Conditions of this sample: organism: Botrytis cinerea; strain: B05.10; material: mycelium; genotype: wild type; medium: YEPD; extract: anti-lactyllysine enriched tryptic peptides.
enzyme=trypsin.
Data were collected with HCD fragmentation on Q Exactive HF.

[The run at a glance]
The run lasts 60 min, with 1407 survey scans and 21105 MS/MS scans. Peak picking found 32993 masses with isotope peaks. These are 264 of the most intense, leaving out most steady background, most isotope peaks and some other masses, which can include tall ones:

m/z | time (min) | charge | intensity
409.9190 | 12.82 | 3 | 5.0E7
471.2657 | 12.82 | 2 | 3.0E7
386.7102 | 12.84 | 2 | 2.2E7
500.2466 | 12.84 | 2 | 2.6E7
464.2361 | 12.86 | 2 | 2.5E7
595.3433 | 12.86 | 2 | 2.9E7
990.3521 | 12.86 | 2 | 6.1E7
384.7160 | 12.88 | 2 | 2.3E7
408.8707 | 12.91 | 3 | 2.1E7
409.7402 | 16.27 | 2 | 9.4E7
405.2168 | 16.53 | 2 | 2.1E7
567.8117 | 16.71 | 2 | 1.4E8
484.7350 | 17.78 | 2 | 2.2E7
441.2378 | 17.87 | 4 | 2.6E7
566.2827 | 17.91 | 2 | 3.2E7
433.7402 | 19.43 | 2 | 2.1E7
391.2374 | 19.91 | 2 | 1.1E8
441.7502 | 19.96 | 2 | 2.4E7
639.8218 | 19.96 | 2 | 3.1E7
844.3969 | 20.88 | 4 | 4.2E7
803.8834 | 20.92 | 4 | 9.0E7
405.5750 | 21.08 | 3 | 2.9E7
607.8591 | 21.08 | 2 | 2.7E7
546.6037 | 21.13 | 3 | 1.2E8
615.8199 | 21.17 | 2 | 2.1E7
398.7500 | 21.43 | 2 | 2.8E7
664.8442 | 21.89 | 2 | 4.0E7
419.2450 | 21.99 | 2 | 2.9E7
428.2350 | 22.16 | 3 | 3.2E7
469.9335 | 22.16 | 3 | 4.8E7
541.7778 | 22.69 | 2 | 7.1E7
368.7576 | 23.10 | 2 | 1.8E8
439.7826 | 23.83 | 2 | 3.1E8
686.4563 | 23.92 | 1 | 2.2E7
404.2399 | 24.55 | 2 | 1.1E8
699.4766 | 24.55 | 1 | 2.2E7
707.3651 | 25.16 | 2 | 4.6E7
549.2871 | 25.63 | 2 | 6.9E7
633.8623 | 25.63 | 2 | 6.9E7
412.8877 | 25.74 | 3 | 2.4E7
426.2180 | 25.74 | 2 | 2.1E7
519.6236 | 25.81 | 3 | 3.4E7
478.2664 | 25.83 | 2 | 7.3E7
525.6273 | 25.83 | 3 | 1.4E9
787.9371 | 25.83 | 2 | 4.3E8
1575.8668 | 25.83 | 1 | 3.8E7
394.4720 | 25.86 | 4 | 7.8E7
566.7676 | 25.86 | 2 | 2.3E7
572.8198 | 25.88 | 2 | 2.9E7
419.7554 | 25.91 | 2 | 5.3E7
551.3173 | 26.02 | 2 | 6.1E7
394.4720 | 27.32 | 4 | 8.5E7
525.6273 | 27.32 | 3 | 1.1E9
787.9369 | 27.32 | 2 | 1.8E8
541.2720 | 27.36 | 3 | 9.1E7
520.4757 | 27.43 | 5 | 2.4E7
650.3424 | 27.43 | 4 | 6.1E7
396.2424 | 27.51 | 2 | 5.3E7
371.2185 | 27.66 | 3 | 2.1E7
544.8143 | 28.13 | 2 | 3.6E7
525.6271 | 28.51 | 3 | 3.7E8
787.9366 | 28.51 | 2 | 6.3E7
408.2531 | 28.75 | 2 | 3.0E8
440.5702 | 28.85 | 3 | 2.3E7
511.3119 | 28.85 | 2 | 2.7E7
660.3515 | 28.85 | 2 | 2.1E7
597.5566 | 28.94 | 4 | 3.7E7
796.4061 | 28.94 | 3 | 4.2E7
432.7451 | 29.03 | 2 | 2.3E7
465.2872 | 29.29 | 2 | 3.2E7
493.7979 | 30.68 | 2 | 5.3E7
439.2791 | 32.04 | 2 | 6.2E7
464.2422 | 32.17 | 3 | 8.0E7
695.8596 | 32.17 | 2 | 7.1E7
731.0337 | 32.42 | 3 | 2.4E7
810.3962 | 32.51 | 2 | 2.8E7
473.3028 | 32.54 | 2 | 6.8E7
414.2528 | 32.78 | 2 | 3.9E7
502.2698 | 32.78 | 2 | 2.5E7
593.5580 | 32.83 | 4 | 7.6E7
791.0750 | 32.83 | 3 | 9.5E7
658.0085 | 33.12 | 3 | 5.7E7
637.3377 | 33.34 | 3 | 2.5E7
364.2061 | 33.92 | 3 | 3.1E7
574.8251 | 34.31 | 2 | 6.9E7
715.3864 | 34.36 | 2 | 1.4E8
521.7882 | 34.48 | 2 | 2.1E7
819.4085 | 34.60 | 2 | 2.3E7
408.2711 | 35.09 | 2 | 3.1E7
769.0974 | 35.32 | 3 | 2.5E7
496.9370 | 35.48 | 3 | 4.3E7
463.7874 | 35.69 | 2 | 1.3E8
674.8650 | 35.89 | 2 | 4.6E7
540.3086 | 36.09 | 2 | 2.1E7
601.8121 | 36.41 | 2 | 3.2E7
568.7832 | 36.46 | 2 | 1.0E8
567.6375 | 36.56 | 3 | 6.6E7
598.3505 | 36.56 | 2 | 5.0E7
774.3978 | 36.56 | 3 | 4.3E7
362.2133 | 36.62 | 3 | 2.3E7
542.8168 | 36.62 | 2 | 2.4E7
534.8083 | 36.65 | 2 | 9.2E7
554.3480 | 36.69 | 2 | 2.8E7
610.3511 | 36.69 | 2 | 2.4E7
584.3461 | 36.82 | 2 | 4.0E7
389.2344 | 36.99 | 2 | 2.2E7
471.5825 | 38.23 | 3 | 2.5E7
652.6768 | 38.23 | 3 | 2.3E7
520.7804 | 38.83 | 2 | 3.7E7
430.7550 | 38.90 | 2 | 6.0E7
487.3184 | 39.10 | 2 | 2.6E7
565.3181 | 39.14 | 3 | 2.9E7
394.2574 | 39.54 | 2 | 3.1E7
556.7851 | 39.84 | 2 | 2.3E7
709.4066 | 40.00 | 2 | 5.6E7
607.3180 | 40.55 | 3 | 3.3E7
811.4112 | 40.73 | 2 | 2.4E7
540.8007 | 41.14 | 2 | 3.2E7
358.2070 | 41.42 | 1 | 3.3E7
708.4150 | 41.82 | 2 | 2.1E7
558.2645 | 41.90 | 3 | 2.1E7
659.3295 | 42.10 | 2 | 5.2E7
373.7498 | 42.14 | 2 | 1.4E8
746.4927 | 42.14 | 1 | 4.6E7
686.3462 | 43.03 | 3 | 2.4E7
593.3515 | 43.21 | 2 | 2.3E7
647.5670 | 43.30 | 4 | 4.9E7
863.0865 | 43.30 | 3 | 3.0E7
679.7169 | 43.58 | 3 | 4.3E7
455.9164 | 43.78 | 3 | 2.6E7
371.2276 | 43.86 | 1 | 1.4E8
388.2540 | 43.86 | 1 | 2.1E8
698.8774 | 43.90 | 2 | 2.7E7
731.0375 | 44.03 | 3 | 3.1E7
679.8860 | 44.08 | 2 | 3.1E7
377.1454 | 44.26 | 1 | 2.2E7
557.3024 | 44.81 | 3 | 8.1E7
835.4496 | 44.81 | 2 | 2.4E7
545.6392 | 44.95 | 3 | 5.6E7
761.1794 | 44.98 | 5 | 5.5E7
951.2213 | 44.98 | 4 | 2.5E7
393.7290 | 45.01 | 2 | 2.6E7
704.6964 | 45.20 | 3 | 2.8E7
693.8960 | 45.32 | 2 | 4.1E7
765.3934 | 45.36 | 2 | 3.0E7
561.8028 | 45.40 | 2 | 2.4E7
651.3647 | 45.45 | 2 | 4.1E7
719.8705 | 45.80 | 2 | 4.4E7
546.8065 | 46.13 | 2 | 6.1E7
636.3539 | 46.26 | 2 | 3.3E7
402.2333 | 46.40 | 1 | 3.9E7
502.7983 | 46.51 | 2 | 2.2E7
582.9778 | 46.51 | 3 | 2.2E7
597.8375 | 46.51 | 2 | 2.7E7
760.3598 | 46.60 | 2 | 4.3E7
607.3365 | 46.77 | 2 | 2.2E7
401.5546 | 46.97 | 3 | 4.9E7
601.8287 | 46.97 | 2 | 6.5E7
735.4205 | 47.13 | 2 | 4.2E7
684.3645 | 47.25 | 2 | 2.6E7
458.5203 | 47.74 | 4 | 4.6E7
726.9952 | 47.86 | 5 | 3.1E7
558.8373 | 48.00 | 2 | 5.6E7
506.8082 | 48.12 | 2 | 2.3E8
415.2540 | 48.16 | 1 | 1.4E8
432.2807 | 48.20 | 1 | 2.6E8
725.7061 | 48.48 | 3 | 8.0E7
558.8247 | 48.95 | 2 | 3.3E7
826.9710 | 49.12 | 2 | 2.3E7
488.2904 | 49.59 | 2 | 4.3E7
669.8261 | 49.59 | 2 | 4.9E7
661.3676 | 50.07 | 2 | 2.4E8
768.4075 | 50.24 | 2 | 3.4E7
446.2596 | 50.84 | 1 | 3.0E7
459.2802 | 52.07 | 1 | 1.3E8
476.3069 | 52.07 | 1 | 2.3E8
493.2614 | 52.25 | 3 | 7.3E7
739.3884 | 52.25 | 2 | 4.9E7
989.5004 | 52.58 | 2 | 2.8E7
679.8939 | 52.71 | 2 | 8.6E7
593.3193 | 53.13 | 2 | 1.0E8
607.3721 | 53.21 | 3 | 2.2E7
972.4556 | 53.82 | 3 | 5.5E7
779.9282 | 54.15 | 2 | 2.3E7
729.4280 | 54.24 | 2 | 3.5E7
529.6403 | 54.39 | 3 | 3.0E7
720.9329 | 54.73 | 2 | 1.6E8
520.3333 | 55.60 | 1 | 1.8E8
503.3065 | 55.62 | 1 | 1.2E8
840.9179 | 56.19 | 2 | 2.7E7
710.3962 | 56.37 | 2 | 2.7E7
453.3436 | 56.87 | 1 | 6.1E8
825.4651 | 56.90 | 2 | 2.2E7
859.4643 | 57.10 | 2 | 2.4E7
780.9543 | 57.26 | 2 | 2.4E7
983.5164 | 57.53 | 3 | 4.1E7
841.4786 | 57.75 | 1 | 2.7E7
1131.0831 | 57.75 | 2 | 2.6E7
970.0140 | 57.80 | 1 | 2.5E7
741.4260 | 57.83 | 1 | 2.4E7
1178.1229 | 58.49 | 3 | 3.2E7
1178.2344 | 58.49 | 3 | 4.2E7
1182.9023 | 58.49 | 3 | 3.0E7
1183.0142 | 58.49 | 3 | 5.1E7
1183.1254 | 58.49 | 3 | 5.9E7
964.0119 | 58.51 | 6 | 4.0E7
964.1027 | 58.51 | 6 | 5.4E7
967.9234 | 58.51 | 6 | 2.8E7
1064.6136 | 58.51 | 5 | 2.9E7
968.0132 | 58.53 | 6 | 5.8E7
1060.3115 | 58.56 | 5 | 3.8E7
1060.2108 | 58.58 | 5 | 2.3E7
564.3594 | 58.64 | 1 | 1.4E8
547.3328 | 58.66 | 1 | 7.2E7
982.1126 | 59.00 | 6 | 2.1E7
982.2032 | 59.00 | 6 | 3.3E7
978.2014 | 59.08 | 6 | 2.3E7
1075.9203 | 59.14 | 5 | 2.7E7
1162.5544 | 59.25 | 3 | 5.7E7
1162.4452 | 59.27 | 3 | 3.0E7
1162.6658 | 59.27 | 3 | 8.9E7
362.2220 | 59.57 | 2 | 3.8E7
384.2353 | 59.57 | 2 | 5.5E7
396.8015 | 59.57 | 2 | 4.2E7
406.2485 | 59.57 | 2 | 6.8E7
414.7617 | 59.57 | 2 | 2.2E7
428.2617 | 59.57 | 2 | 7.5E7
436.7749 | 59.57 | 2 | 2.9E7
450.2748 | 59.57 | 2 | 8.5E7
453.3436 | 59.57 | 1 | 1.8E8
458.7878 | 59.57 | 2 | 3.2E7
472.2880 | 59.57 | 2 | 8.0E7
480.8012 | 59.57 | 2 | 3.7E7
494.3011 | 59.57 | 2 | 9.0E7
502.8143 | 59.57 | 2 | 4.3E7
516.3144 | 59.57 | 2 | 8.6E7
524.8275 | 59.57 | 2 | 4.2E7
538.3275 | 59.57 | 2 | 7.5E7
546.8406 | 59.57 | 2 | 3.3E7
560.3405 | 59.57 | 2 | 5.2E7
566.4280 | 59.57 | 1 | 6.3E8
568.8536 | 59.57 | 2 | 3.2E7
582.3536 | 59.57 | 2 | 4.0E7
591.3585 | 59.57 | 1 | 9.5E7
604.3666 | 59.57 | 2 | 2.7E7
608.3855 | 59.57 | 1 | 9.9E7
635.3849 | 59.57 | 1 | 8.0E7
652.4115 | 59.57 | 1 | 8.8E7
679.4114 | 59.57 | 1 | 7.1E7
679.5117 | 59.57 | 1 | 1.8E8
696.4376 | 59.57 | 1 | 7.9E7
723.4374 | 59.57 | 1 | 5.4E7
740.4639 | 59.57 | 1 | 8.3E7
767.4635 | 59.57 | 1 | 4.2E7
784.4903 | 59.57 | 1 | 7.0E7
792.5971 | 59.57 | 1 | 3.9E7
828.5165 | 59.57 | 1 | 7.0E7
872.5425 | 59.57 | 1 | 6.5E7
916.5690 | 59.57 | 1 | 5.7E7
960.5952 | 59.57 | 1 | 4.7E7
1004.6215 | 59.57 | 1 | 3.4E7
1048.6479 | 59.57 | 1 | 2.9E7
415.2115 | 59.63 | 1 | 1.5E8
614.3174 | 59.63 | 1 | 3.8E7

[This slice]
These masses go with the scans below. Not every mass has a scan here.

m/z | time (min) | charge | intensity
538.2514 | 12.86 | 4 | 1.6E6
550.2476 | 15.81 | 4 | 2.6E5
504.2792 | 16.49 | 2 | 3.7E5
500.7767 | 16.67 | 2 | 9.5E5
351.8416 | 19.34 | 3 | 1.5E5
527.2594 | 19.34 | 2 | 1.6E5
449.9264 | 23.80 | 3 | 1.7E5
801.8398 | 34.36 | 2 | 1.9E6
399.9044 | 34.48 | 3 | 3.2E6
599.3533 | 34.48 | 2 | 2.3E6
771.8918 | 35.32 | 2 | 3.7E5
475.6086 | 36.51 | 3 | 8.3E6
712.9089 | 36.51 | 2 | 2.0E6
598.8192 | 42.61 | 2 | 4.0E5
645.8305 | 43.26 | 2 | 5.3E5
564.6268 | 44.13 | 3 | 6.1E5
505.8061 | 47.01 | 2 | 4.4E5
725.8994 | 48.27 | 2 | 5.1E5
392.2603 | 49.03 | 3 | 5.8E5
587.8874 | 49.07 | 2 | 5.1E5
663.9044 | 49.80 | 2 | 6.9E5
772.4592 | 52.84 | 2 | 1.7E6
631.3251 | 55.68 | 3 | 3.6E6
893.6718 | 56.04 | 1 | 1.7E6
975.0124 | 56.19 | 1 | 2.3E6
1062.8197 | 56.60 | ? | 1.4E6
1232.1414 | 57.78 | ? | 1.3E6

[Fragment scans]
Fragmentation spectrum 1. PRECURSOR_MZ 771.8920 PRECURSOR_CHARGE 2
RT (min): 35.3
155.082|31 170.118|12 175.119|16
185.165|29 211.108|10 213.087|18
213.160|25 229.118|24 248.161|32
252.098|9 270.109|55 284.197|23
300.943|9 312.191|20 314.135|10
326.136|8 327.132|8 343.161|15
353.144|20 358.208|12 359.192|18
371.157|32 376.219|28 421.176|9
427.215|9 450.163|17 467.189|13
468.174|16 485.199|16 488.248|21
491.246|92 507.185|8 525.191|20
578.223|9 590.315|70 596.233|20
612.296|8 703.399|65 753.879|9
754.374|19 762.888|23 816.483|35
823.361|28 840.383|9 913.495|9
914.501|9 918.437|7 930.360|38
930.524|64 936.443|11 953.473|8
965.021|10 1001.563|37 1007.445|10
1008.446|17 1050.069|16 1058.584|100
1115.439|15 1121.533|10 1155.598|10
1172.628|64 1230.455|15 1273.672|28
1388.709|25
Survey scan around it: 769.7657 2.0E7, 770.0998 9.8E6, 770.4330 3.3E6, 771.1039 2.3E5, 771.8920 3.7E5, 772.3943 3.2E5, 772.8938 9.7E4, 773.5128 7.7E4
Candidate: GPDTNGANLLVDQTK (confidence 99%)
Assignments:
155.08,b2
185.17,internal-LV-CO
213.09,internal-PD
213.16,internal-LV
248.16,y2
252.10,b3-H2O
270.11,b3
314.14,internal-PDT
343.16,a4
353.14,b4-H2O
358.21,y3-H2O
359.19,y3-NH3
371.16,b4
376.22,y3
467.19,b5-H2O
468.17,b5-NH3
485.20,b5
491.25,y4
525.19,b6-NH3
590.32,y5
596.23,b7-NH3
703.40,y6
762.89,prec-H2O++
816.48,y7
823.36,b9-NH3
840.38,b9
913.50,y8-NH3
914.50,y8-NH3 M+1
930.52,y8
936.44,b10-NH3
953.47,b10
1001.56,y9
1058.58,y10
1155.60,y11-NH3
1172.63,y11
1273.67,y12
1388.71,y13

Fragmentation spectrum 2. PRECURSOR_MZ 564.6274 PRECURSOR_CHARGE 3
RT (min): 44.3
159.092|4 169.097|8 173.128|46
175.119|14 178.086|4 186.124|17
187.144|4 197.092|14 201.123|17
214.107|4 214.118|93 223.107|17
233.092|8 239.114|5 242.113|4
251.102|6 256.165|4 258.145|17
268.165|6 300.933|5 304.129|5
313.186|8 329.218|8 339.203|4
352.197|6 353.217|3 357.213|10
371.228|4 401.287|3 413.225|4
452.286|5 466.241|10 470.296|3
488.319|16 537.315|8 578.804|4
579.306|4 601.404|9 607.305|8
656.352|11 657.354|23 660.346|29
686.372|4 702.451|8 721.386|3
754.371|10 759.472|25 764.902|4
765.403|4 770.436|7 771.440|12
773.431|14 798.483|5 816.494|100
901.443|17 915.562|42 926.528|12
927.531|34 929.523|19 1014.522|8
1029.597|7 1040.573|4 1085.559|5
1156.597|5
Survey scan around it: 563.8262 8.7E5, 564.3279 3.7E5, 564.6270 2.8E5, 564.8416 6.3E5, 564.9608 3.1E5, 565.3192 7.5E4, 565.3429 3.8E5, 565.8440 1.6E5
Candidate: YSATIAALFFGHTHR (confidence 99%)
Assignments:
175.12,y1
223.11,a2
233.09,b2-H2O
251.10,b2
304.13,b3-H2O
413.23,y3
578.80,y10++
579.31,y10++ M+1
607.31,b6
721.39,y13++
754.37,y6
764.90,y14++
765.40,y14++ M+1
901.44,y7
1014.52,y8
1085.56,b10
1156.60,y10
Likely interfering peptide: TVGVLPPTWR/2 at m/z 563.32, with b2 201.12, b3 258.15, b4 357.21, b5 470.30, y5 656.35

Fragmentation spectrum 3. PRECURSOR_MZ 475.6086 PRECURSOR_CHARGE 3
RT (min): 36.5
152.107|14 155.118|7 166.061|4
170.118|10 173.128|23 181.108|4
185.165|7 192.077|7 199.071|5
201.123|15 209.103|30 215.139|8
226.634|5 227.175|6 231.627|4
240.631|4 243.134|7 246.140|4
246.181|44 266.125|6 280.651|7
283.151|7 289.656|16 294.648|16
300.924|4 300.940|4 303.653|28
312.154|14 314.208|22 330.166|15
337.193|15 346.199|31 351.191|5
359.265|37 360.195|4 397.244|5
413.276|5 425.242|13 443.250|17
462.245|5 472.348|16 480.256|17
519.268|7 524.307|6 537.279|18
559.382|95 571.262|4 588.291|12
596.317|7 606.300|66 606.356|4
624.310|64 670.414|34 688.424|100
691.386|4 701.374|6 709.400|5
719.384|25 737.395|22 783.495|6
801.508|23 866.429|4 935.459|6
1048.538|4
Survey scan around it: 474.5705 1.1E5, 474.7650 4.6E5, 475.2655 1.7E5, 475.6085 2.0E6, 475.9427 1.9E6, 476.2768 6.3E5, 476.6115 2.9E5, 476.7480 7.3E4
Candidate: AHGK[hydroxyisobutyryl]GSLESILVK (confidence 90%)
Assignments:
173.13,internal-SL-CO
181.11,a2
201.12,internal-SL
209.10,b2
215.14,internal-LE-CO
227.18,internal-IL
231.63,b4-H2O++
240.63,b4++
243.13,internal-LE
246.18,y2
266.13,b3
303.65,b6-H2O++
312.15,internal-SLE-H2O
314.21,internal-SIL
330.17,internal-SLE
359.27,y3
360.20,b7-H2O++
413.28,internal-SILV
443.25,internal-LESI
462.25,b4-H2O
472.35,y4
480.26,b4
519.27,b5-H2O
537.28,b5
559.38,y5
596.32,a6
606.30,b6-H2O
624.31,b6
670.41,y6-H2O
688.42,y6
709.40,a7
719.38,b7-H2O
737.40,b7
783.50,y7-H2O
801.51,y7
866.43,b8
935.46,b9-H2O
1048.54,b10-H2O

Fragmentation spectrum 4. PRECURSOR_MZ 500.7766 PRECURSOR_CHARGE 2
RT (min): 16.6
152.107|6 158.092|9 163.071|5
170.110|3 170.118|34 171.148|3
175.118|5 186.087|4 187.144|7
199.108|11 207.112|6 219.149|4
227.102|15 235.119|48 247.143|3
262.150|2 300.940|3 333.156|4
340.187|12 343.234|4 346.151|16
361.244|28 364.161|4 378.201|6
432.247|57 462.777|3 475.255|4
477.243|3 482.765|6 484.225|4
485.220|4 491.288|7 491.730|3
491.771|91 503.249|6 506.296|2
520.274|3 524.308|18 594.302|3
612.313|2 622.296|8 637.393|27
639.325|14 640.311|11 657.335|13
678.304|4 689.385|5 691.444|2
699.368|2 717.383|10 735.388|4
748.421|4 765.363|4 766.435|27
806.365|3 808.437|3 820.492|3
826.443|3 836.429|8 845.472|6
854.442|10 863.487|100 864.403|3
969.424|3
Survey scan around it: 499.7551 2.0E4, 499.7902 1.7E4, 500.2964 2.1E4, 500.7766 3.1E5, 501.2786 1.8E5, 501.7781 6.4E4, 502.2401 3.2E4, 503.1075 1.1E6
Candidate: HPELYK[hydroxyisobutyryl]K (confidence 90%)
Assignments:
199.11,internal-PE-CO
227.10,internal-PE
235.12,b2
340.19,internal-PEL
343.23,y2-H2O
346.15,b3-H2O
361.24,y2
364.16,b3
378.20,internal-YK[hydroxyisobutyryl]
432.25,y6++
477.24,b4
491.29,internal-LYK[hydroxyisobutyryl]
491.77,prec-H2O++
503.25,internal-PELY
506.30,y3-H2O
524.31,y3
612.31,a5
622.30,b5-H2O
637.39,y4
640.31,b5
717.38,internal-PELYK[hydroxyisobutyryl]
748.42,y5-H2O
766.44,y5
826.44,a6
836.43,b6-H2O
845.47,y6-H2O
854.44,b6
863.49,y6

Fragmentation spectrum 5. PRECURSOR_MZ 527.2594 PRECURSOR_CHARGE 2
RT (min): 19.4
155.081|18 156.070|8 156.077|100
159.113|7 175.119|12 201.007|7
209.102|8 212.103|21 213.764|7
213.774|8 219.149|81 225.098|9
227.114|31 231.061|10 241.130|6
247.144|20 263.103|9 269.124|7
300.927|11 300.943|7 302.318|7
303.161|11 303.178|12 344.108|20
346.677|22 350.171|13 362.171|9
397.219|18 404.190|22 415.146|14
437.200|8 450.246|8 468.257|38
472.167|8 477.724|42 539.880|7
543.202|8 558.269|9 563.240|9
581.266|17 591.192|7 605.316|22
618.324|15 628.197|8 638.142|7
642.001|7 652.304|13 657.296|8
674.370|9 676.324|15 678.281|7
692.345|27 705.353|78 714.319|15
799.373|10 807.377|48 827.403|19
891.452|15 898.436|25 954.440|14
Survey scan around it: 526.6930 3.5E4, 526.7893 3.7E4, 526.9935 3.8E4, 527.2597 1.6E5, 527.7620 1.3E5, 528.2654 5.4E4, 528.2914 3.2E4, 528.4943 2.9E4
Candidate: VFDSHAGIAH (confidence 99%)
Assignments:
156.08,y1
209.10,y2-H2O
219.15,a2
225.10,internal-SH
227.11,y2
247.14,b2
263.10,internal-FD
303.16,y6++
346.68,y7++
362.17,b3
397.22,y4
404.19,y8++
468.26,y5
477.72,y9++
605.32,y6
657.30,b6
692.35,y7
714.32,b7
807.38,y8
827.40,b8
898.44,b9
954.44,y9

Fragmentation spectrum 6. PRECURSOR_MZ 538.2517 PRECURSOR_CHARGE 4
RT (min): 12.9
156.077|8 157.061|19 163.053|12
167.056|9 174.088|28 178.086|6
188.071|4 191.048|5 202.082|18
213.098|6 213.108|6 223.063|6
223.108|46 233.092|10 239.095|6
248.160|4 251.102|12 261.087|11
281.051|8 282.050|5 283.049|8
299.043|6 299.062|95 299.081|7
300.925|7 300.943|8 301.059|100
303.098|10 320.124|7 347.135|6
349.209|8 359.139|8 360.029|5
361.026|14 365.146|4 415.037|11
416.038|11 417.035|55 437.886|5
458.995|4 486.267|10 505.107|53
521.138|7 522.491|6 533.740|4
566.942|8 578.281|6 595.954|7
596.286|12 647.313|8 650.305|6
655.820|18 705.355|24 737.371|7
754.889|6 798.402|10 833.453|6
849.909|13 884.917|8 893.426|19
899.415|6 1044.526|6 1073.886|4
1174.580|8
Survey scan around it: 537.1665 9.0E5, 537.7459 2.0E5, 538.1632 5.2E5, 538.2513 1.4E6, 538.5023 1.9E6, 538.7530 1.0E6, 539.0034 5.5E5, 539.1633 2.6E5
Candidate: NSYSCSVVHEGLHNHHTTK (confidence 99%)
Assignments:
174.09,a2
202.08,b2
248.16,y2
347.14,b3-H2O
349.21,y3
365.15,b3
486.27,y4
566.94,y15+++
578.28,y10-H2O++
595.95,y16+++
596.29,y16+++ M+1
647.31,y11-NH3++
650.31,y17+++
655.82,y11++
705.36,y12++
737.37,y6
754.89,y13++
798.40,y14++
849.91,y15++
884.92,y16-NH3++
893.43,y16++
1044.53,y9

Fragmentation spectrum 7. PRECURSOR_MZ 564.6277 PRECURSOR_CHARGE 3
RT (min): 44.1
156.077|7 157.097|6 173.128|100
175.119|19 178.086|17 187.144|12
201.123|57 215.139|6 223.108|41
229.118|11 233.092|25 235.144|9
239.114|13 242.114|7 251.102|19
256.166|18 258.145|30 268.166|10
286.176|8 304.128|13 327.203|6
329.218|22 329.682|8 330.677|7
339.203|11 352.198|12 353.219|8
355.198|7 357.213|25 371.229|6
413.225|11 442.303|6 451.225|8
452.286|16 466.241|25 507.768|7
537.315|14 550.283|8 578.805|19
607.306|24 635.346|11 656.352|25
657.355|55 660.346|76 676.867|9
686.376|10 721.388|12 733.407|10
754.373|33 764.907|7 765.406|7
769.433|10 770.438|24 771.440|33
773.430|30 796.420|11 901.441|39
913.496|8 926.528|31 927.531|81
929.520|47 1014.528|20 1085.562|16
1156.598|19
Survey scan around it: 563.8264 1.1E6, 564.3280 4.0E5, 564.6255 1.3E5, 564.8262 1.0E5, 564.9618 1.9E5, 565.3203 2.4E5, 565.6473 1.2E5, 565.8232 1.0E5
Same precursor as scan 2 and at about the same time. Recurring here: scan 2's y3, y6, y7, y8, y10, y10++, y13++ and y14++.
Candidate: YSATIAALFFGHTHR (confidence 99%)
Assignments:
175.12,y1
223.11,a2
233.09,b2-H2O
251.10,b2
256.17,internal-IAA
268.17,internal-ATI-H2O
286.18,internal-ATI
304.13,b3-H2O
413.23,y3
451.23,y7++
507.77,y8++
550.28,y4
578.81,y10++
607.31,b6
635.35,y11++
676.87,y12-H2O++
721.39,y13++
754.37,y6
764.91,y14++
765.41,y14++ M+1
901.44,y7
1014.53,y8
1085.56,b10
1156.60,y10
Likely interfering peptide: TVGVLPPTWR/2 at m/z 563.32, with b2 201.12, b3 258.15, b4 357.21, y5 656.35, y6 769.43

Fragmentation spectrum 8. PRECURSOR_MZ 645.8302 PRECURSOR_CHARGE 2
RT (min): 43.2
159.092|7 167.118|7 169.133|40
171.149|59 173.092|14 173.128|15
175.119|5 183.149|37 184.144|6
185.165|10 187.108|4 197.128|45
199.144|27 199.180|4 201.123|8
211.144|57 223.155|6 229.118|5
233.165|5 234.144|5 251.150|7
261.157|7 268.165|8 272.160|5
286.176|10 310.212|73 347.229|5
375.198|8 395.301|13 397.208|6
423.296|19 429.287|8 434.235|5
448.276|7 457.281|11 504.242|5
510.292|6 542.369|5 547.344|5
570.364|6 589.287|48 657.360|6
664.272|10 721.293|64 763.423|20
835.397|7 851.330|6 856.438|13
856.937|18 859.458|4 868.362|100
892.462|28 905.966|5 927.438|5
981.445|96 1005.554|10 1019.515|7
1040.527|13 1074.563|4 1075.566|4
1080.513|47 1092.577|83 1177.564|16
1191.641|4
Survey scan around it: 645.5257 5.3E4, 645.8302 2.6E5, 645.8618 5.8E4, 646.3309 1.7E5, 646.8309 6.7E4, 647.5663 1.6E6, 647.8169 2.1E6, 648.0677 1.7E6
Candidate: LPVLFGC[Carbamidomethyl]ENNK (confidence 99%)
Assignments:
169.13,internal-PV-CO
183.15,a2
197.13,internal-PV
211.14,b2
261.16,y2
310.21,b3
375.20,y3
395.30,a4
423.30,b4
457.28,internal-PVLF
504.24,y4
542.37,a5
570.36,b5
589.29,y10++
664.27,y5
721.29,y6
851.33,y7-NH3
868.36,y7
981.45,y8
1080.51,y9
1177.56,y10
Likely interfering peptide: VVSLESEVTSLK/2 at m/z 645.86, with b2 199.14, b3 286.18, y3 347.23, y4 448.28, y5 547.34, y7 763.42, y8 892.46, y10 1092.58, y11 1191.64

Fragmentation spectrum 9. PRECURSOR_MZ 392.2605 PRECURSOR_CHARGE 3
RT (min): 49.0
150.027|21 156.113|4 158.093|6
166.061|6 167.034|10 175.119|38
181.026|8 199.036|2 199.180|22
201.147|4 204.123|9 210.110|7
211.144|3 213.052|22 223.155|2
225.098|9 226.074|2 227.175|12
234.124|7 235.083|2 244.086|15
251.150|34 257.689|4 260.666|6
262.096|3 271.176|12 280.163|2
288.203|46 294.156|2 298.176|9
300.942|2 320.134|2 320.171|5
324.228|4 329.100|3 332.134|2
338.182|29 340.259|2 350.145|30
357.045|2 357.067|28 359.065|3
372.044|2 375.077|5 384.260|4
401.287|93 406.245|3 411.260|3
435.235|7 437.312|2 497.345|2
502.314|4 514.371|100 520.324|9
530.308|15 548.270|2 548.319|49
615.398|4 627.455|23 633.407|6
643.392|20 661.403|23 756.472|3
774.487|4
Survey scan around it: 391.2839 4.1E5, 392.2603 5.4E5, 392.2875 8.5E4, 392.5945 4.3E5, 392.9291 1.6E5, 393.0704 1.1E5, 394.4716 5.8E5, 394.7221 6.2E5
Candidate: IHSPLLLILR (confidence 99%)
Assignments:
158.09,y1-NH3
175.12,y1
199.18,internal-LL-CO
201.15,y3++
211.14,internal-PL
223.16,a2
225.10,internal-HS
227.18,internal-LL
251.15,b2
257.69,y4++
271.18,y2-NH3
280.16,internal-SPL-H2O
288.20,y2
298.18,internal-SPL
320.17,b3-H2O
324.23,internal-PLL
338.18,b3
340.26,internal-LLL
384.26,y3-NH3
401.29,y3
411.26,internal-SPLL
435.24,b4
437.31,internal-PLLL
497.35,y4-NH3
514.37,y4
520.32,a5
530.31,b5-H2O
548.32,b5
627.46,y5
633.41,a6
643.39,b6-H2O
661.40,b6
756.47,b7-H2O
774.49,b7

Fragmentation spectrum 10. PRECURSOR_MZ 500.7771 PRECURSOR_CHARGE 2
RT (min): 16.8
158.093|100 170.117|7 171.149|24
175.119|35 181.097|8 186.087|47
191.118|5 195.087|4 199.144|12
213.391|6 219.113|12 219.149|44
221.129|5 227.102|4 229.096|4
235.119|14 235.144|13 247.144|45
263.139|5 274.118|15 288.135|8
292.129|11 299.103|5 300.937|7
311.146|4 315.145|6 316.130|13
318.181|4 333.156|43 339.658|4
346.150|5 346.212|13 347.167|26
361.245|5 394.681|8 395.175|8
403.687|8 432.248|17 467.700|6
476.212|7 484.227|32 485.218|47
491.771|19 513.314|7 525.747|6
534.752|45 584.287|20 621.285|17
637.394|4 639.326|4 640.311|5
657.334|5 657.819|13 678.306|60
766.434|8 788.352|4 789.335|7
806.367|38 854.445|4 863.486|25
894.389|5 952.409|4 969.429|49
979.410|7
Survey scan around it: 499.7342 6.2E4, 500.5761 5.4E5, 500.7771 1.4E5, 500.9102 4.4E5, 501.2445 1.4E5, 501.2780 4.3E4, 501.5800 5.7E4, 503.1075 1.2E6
Candidate: HPELYK[hydroxyisobutyryl]K (confidence 40%) or other (confidence 60%)
Assignments:
235.12,b2
346.15,b3-H2O
361.25,y2
432.25,y6++
491.77,prec-H2O++
637.39,y4
640.31,b5
766.43,y5
854.45,b6
863.49,y6

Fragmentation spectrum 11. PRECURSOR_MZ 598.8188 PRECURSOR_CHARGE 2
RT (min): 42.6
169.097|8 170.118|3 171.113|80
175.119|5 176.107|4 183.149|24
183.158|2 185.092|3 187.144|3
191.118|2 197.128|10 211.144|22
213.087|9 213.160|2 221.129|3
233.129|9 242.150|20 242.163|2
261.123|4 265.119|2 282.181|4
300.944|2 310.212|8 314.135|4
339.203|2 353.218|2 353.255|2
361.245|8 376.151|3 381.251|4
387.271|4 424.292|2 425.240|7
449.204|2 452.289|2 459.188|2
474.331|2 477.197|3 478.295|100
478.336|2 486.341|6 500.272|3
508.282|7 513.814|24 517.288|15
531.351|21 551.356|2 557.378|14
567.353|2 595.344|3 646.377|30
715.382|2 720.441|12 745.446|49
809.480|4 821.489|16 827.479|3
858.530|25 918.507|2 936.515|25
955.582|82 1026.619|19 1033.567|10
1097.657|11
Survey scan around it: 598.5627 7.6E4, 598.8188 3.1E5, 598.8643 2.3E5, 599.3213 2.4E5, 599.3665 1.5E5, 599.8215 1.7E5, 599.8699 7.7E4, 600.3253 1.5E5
Candidate: YPDTYAVLVR (confidence 99%)
Assignments:
175.12,y1
233.13,a2
261.12,b2
376.15,b3
387.27,y3
449.20,a4
459.19,b4-H2O
477.20,b4
486.34,y4
508.28,y9-H2O++
517.29,y9++
557.38,y5
720.44,y6
821.49,y7
918.51,y8-H2O
936.52,y8
1033.57,y9

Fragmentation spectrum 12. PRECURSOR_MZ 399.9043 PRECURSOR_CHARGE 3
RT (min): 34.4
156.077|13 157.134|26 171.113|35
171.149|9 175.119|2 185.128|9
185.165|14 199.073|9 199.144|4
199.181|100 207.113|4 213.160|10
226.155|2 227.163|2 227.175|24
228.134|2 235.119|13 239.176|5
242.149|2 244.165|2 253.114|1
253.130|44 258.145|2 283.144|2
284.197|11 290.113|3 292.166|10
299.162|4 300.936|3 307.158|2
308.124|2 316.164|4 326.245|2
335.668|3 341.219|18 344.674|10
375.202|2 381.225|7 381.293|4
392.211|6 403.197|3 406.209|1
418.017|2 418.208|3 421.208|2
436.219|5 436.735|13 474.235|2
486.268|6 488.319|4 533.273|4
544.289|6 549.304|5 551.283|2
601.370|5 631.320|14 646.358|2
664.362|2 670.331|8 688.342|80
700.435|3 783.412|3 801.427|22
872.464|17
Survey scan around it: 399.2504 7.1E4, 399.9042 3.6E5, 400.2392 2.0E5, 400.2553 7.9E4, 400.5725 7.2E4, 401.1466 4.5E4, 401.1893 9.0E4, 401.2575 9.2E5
Candidate: LIVAIGSYKPH (confidence 99%)
Assignments:
156.08,y1
157.13,internal-AI-CO
171.11,internal-VA
185.13,internal-AI
185.17,internal-IV-CO
199.18,a2
213.16,internal-IV
226.16,internal-KP
227.18,b2
235.12,y2-H2O
242.15,internal-AIG
253.13,y2
258.15,internal-IGS
284.20,internal-IVA
290.11,internal-GSY-H2O
292.17,internal-YK
307.16,y5-H2O++
308.12,internal-GSY
316.16,y5++
326.25,b3
335.67,y6-H2O++
341.22,internal-VAIG
344.67,y6++
381.23,y3
392.21,y7-H2O++
421.21,internal-IGSY
436.22,internal-GSYK
436.74,y8++
486.27,y9++
544.29,y4
631.32,y5
670.33,y6-H2O
688.34,y6
783.41,y7-H2O
801.43,y7
872.46,y8

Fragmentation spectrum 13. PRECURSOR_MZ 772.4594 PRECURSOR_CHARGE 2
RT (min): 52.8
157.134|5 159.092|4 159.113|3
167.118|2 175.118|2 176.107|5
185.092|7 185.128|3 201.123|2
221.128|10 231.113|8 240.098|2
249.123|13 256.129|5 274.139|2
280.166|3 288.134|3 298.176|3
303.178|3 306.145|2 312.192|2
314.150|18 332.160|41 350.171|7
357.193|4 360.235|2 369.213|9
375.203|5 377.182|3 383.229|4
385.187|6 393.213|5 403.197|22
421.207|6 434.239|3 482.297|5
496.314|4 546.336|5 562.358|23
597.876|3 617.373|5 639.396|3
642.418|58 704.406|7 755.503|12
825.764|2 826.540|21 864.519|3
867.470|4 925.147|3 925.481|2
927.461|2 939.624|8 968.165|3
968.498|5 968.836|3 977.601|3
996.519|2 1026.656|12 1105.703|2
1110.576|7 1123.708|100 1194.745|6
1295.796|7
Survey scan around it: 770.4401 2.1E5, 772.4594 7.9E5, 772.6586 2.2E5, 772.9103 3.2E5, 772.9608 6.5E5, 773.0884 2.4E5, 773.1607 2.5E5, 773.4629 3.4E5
Candidate: FTTAPSLAIPK[hydroxyisobutyryl]ALK (confidence 45%) or FTTAPSLAIPKALK[hydroxyisobutyryl] (confidence 45%)
Assignments (best match):
157.13,internal-LA-CO
185.09,internal-PS
185.13,internal-LA
201.12,internal-SL
221.13,a2
231.11,b2-H2O
249.12,b2
256.13,internal-APS
274.14,internal-TTA
280.17,internal-PSL-H2O
298.18,internal-PSL
312.19,internal-PK[hydroxyisobutyryl]
332.16,b3-H2O
350.17,b3
369.21,internal-APSL
383.23,internal-PK[hydroxyisobutyryl]A
393.21,a4
403.20,b4-H2O
421.21,b4
482.30,internal-PSLAI
496.31,internal-AIPK[hydroxyisobutyryl]
562.36,y10++
597.88,y11++
639.40,y12-H2O++
642.42,y5
755.50,y6
826.54,y7
939.62,y8
1026.66,y9
1105.70,y10-H2O
1123.71,y10
1194.75,y11
1295.80,y12

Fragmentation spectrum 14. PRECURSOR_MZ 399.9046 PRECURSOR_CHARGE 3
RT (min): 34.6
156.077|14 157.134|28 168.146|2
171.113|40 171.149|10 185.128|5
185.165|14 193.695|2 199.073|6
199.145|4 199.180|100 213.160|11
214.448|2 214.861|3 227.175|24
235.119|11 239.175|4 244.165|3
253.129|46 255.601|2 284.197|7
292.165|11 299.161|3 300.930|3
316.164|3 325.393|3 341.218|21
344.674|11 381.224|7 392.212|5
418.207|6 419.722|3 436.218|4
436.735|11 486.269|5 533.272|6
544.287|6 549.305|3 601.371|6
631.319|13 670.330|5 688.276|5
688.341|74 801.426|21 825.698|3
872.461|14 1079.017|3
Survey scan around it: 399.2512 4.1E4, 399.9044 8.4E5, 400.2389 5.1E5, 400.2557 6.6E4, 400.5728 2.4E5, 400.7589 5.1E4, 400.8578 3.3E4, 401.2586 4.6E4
The same precursor as scan 12 and at about the same time. Shared peaks include that scan's y5, y5++, y6, y6++, y7, y8, y8++ and y9++.
Candidate: LIVAIGSYKPH (confidence 99%)
Assignments:
156.08,y1
157.13,internal-AI-CO
171.11,internal-VA
185.13,internal-AI
185.17,internal-IV-CO
199.18,a2
213.16,internal-IV
227.18,b2
235.12,y2-H2O
253.13,y2
284.20,internal-IVA
292.17,internal-YK
316.16,y5++
341.22,internal-VAIG
344.67,y6++
381.22,y3
392.21,y7-H2O++
436.22,internal-GSYK
436.74,y8++
486.27,y9++
544.29,y4
631.32,y5
670.33,y6-H2O
688.34,y6
801.43,y7
872.46,y8

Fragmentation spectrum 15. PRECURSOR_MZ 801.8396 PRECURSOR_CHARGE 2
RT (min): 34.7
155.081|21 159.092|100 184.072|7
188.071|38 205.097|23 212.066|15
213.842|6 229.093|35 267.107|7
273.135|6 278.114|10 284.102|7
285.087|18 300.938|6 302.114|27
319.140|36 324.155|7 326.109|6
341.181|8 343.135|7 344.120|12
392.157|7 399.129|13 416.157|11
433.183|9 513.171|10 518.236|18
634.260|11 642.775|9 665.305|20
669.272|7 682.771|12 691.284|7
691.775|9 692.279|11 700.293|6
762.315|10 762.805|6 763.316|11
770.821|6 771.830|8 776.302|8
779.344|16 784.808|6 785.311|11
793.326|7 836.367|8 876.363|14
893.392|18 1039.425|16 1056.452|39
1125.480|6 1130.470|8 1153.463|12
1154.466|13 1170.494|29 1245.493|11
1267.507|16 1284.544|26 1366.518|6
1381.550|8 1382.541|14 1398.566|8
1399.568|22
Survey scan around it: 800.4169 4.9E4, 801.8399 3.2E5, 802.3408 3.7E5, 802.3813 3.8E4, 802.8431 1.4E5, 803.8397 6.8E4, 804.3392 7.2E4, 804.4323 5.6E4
Candidate: GPPEHFNNYNNNW (confidence 99%)
Assignments:
155.08,b2
159.09,imm W
205.10,y1
229.09,internal-NN
267.11,internal-EH
278.11,internal-NY
302.11,y2-NH3
319.14,y2
324.16,internal-PPE
343.14,internal-NNN
392.16,internal-NNY
416.16,y3-NH3
433.18,y3
518.24,b5
634.26,b11-NH3++
642.78,b11++
665.31,b6
691.28,b12-NH3++
762.32,b7-NH3
779.34,b7
793.33,prec-NH3++
876.36,b8-NH3
893.39,b8
1039.43,b9-NH3
1056.45,b9
1153.46,b10-NH3
1154.47,b10-NH3 M+1
1170.49,b10
1267.51,b11-NH3
1284.54,b11
1381.55,b12-NH3

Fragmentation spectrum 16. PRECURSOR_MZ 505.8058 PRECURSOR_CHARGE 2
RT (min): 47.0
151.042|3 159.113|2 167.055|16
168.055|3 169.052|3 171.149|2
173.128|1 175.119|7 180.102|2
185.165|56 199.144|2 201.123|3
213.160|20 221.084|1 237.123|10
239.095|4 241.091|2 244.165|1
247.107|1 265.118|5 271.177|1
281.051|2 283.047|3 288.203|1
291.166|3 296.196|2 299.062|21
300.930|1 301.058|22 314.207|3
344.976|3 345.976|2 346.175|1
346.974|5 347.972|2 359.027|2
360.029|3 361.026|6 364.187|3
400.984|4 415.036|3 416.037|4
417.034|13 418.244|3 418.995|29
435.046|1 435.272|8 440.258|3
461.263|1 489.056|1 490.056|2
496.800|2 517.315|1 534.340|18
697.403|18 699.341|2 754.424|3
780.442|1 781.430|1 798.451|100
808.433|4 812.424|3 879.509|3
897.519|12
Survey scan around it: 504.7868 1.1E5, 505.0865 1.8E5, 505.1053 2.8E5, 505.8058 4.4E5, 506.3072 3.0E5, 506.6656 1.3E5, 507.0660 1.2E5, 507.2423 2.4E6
Candidate: IVTYVFLR (confidence 99%)
Assignments:
173.13,internal-VT-CO
175.12,y1
185.17,a2
201.12,internal-VT
213.16,b2
237.12,internal-TY-CO
247.11,internal-TY-H2O
265.12,internal-TY
271.18,y2-NH3
288.20,y2
296.20,b3-H2O
314.21,b3
346.18,internal-VTY-H2O
364.19,internal-VTY
418.24,y3-NH3
435.27,y3
440.26,y7-H2O++
496.80,prec-H2O++
517.32,y4-NH3
534.34,y4
697.40,y5
780.44,y6-H2O
781.43,y6-NH3
798.45,y6
879.51,y7-H2O
897.52,y7

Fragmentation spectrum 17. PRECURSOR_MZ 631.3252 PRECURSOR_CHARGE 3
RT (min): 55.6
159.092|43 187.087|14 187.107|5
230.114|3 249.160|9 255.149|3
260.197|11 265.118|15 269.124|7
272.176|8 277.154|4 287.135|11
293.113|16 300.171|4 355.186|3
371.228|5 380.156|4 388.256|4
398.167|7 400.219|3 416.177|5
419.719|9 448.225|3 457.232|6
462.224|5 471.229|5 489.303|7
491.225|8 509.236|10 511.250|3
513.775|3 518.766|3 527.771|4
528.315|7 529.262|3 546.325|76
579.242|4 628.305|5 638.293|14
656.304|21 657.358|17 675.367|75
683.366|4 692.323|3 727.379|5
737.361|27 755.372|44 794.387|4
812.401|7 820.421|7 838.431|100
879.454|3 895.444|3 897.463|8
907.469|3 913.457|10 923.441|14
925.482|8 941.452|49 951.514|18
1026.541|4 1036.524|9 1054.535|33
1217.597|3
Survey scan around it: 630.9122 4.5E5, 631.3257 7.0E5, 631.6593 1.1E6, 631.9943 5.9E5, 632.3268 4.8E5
Candidate: EELHFVWLYEGTQIK (confidence 99%)
Assignments:
159.09,imm W
230.11,internal-TQ
249.16,internal-LY-CO
260.20,y2
265.12,internal-YE-CO
269.12,internal-GTQ-H2O
272.18,internal-WL-CO
277.15,internal-LY
287.14,internal-GTQ
293.11,internal-YE
300.17,internal-WL
371.23,y3-NH3
388.26,y3
400.22,internal-GTQI
416.18,internal-EGTQ
419.72,y7++
462.22,b7-H2O++
471.23,b7++
489.30,y4
491.23,b4-H2O
509.24,b4
518.77,b8-H2O++
527.77,b8++
528.32,y5-H2O
546.33,y5
628.31,a5
638.29,b5-H2O
656.30,b5
657.36,y6-H2O
675.37,y6
683.37,y11-H2O++
727.38,a6
737.36,b6-H2O
755.37,b6
820.42,y7-H2O
838.43,y7
913.46,a7
923.44,b7-H2O
941.45,b7
951.51,y8
1026.54,a8
1036.52,b8-H2O
1054.54,b8
1217.60,b9

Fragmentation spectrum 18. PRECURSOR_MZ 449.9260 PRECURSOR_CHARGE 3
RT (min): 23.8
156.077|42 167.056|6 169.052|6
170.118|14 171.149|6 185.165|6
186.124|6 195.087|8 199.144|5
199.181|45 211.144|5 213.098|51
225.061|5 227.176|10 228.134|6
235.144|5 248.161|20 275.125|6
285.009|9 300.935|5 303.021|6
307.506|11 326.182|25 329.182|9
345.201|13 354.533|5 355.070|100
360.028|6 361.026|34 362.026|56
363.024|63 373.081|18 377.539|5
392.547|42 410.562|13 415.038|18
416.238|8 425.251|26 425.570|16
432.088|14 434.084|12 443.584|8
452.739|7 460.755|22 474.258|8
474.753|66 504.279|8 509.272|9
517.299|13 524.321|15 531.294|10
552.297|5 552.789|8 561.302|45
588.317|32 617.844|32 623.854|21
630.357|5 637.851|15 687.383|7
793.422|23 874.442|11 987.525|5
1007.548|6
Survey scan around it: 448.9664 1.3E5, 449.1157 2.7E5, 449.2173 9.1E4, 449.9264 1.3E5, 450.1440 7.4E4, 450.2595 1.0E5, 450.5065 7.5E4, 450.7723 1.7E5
Candidate: LLNK[hydroxyisobutyryl]YRPETK (confidence 90%)
Assignments:
199.18,a2
227.18,b2
248.16,y2
474.26,y4
504.28,y7++
552.30,y8-H2O++
552.79,y8-NH3++
561.30,y8++
617.84,y9++
630.36,y5
793.42,y6
1007.55,y7

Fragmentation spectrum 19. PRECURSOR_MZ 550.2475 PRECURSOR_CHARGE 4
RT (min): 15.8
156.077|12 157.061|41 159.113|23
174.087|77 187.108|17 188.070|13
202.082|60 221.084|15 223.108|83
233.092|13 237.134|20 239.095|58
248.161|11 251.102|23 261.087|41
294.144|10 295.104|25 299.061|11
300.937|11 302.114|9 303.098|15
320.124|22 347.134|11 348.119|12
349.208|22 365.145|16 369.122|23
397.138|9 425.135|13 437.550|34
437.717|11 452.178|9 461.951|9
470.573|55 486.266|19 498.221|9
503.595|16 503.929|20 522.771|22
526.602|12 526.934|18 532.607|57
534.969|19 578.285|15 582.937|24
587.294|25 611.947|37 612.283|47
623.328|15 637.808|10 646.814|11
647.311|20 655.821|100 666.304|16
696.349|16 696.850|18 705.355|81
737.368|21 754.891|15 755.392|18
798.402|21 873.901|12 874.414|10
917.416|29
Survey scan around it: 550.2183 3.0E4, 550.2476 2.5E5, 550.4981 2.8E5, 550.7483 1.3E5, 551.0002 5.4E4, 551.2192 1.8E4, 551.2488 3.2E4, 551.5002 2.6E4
Compared with scan 6, the neutral mass is about 47.98 Da heavier. Shared peaks include that scan's y2, y3, y4, y6, y11++, y12++, y13++ and y14++. Shifted by that mass, divided by the ion's charge: that scan's y15++ to 873.90, y15+++ to 582.94, y16++ to 917.42, y16+++ to 611.95, y17+++ to 666.30.
Candidate: NSYSC[Trioxidation]SVVHEGLHNHHTTK (confidence 90%)
Assignments:
159.11,internal-SV-CO
174.09,a2
187.11,internal-SV
202.08,b2
223.11,internal-SY-CO
233.09,internal-SY-H2O
237.13,internal-VH
248.16,y2
251.10,internal-SY
347.13,b3-H2O
348.12,b3-NH3
349.21,y3
365.15,b3
425.14,internal-SC[Trioxidation]SV
437.55,y11+++
437.72,y7++
452.18,b4
470.57,y12+++
486.27,y4
503.60,y13+++
503.93,y13+++ M+1
522.77,y9++
532.61,y14+++
578.29,y10-H2O++
582.94,y15+++
587.29,y10++
611.95,y16+++
612.28,y16+++ M+1
623.33,y5
646.81,y11-H2O++
647.31,y11-NH3++
655.82,y11++
666.30,y17+++
696.35,y12-H2O++
696.85,y12-H2O++ M+1
705.36,y12++
737.37,y6
754.89,y13++
755.39,y13++ M+1
798.40,y14++
873.90,y15++
917.42,y16++

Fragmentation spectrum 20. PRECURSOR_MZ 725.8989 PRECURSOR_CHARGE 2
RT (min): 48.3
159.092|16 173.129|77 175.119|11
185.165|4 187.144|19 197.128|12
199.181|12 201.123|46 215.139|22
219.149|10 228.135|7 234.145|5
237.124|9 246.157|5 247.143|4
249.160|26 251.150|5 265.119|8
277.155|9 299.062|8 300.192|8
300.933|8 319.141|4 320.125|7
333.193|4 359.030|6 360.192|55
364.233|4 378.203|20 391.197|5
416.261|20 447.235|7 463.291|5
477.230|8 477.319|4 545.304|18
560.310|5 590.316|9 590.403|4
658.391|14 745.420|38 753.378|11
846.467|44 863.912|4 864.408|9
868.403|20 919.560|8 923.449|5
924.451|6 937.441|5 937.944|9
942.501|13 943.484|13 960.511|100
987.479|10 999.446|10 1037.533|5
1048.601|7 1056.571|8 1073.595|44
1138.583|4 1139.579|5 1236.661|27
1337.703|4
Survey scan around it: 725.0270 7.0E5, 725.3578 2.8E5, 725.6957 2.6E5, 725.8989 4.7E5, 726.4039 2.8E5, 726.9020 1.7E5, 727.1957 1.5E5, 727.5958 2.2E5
Candidate: LTYLNTSIEGLAR (confidence 99%)
Assignments:
173.13,internal-SI-CO
175.12,y1
187.14,a2
197.13,b2-H2O
201.12,internal-SI
215.14,b2
228.14,internal-LN
237.12,internal-TY-CO
246.16,y2
249.16,internal-YL-CO
265.12,internal-TY
277.16,internal-YL
360.19,b3-H2O
378.20,b3
391.20,internal-YLN
416.26,y4
545.30,y5
658.39,y6
745.42,y7
846.47,y8
942.50,y9-H2O
943.48,y9-NH3
960.51,y9
1056.57,y10-NH3
1073.60,y10
1236.66,y11
1337.70,y12

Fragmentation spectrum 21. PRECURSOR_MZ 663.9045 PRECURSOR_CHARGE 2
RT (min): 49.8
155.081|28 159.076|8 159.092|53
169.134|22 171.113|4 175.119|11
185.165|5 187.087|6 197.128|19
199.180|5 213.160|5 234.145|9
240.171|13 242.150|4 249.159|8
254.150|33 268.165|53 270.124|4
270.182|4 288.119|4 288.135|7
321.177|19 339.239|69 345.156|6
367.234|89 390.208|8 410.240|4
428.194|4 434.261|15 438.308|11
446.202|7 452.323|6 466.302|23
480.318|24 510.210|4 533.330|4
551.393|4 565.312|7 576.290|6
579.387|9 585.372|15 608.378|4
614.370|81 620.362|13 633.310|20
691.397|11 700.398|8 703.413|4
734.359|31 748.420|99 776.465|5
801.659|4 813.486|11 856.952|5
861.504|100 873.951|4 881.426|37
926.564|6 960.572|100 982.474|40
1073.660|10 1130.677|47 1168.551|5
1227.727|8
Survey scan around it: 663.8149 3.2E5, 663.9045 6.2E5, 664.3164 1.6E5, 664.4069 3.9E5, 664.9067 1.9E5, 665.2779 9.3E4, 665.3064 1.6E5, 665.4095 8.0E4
Candidate: VPGIVIGASVLSSK (confidence 99%)
Assignments:
155.08,internal-PG
169.13,a2
171.11,internal-GI
185.17,internal-IV-CO
197.13,b2
213.16,internal-IV
234.15,y2
242.15,internal-IGA
254.15,b3
268.17,internal-PGI
270.18,internal-GIV
321.18,y3
339.24,a4
367.23,b4
434.26,y4
438.31,a5
466.30,b5
480.32,internal-PGIVI
533.33,y5
551.39,a6
579.39,b6
614.37,y13++
620.36,y6
691.40,y7
748.42,y8
776.47,b9-H2O
861.50,y9
960.57,y10
1073.66,y11
1130.68,y12
1227.73,y13
Likely interfering peptide: SAWTFTGWTNR/2 at m/z 663.81, with b2 159.08, y1 175.12, b3 345.16, y3 390.21, b4 446.20, y4 576.29, y5 633.31, y6 734.36, y7 881.43, y8 982.47, y9 1168.55

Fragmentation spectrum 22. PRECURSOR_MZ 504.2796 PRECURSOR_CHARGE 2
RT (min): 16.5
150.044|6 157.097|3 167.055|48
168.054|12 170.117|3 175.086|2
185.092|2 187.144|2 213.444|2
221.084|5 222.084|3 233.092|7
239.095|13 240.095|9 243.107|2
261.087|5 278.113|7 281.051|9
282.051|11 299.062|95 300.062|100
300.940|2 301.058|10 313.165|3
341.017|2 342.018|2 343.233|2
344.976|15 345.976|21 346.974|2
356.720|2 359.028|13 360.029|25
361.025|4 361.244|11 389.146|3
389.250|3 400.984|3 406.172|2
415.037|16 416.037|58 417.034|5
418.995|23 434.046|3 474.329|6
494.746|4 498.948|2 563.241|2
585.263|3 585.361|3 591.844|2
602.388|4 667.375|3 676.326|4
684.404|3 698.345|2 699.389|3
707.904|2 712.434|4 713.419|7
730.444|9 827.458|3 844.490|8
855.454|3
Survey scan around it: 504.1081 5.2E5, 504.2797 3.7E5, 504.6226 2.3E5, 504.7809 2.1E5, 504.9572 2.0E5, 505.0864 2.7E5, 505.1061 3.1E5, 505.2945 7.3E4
Candidate: YNQQIK[hydroxyisobutyryl]K (confidence 40%) or other (confidence 60%)
Assignments:
261.09,b2-NH3
278.11,b2
343.23,y2-H2O
361.24,y2
389.15,b3-NH3
406.17,b3
474.33,y3
585.36,y4-NH3
602.39,y4
713.42,y5-NH3
730.44,y5
827.46,y6-NH3
844.49,y6

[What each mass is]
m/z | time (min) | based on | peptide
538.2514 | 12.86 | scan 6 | NSYSCSVVHEGLHNHHTTK
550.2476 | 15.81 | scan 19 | NSYSC[Trioxidation]SVVHEGLHNHHTTK
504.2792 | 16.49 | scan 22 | YNQQIK[hydroxyisobutyryl]K (only a guess)
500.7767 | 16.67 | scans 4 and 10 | HPELYK[hydroxyisobutyryl]K
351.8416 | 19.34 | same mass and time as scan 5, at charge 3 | VFDSHAGIAH
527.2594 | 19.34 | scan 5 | VFDSHAGIAH
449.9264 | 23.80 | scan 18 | LLNK[hydroxyisobutyryl]YRPETK
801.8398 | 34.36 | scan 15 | GPPEHFNNYNNNW
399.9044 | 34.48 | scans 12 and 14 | LIVAIGSYKPH
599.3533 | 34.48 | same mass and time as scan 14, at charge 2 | LIVAIGSYKPH
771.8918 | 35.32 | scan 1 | GPDTNGANLLVDQTK
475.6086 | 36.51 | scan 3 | AHGK[hydroxyisobutyryl]GSLESILVK
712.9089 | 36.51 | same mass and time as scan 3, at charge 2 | AHGK[hydroxyisobutyryl]GSLESILVK
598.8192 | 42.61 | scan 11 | YPDTYAVLVR
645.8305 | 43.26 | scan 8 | LPVLFGC[Carbamidomethyl]ENNK
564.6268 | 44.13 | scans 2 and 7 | YSATIAALFFGHTHR
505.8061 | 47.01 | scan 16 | IVTYVFLR
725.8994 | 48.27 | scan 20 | LTYLNTSIEGLAR
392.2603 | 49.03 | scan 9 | IHSPLLLILR
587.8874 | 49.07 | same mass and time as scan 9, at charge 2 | IHSPLLLILR
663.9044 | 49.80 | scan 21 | VPGIVIGASVLSSK
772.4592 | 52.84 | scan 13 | FTTAPSLAIPK[hydroxyisobutyryl]ALK (site uncertain)
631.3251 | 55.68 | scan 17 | EELHFVWLYEGTQIK
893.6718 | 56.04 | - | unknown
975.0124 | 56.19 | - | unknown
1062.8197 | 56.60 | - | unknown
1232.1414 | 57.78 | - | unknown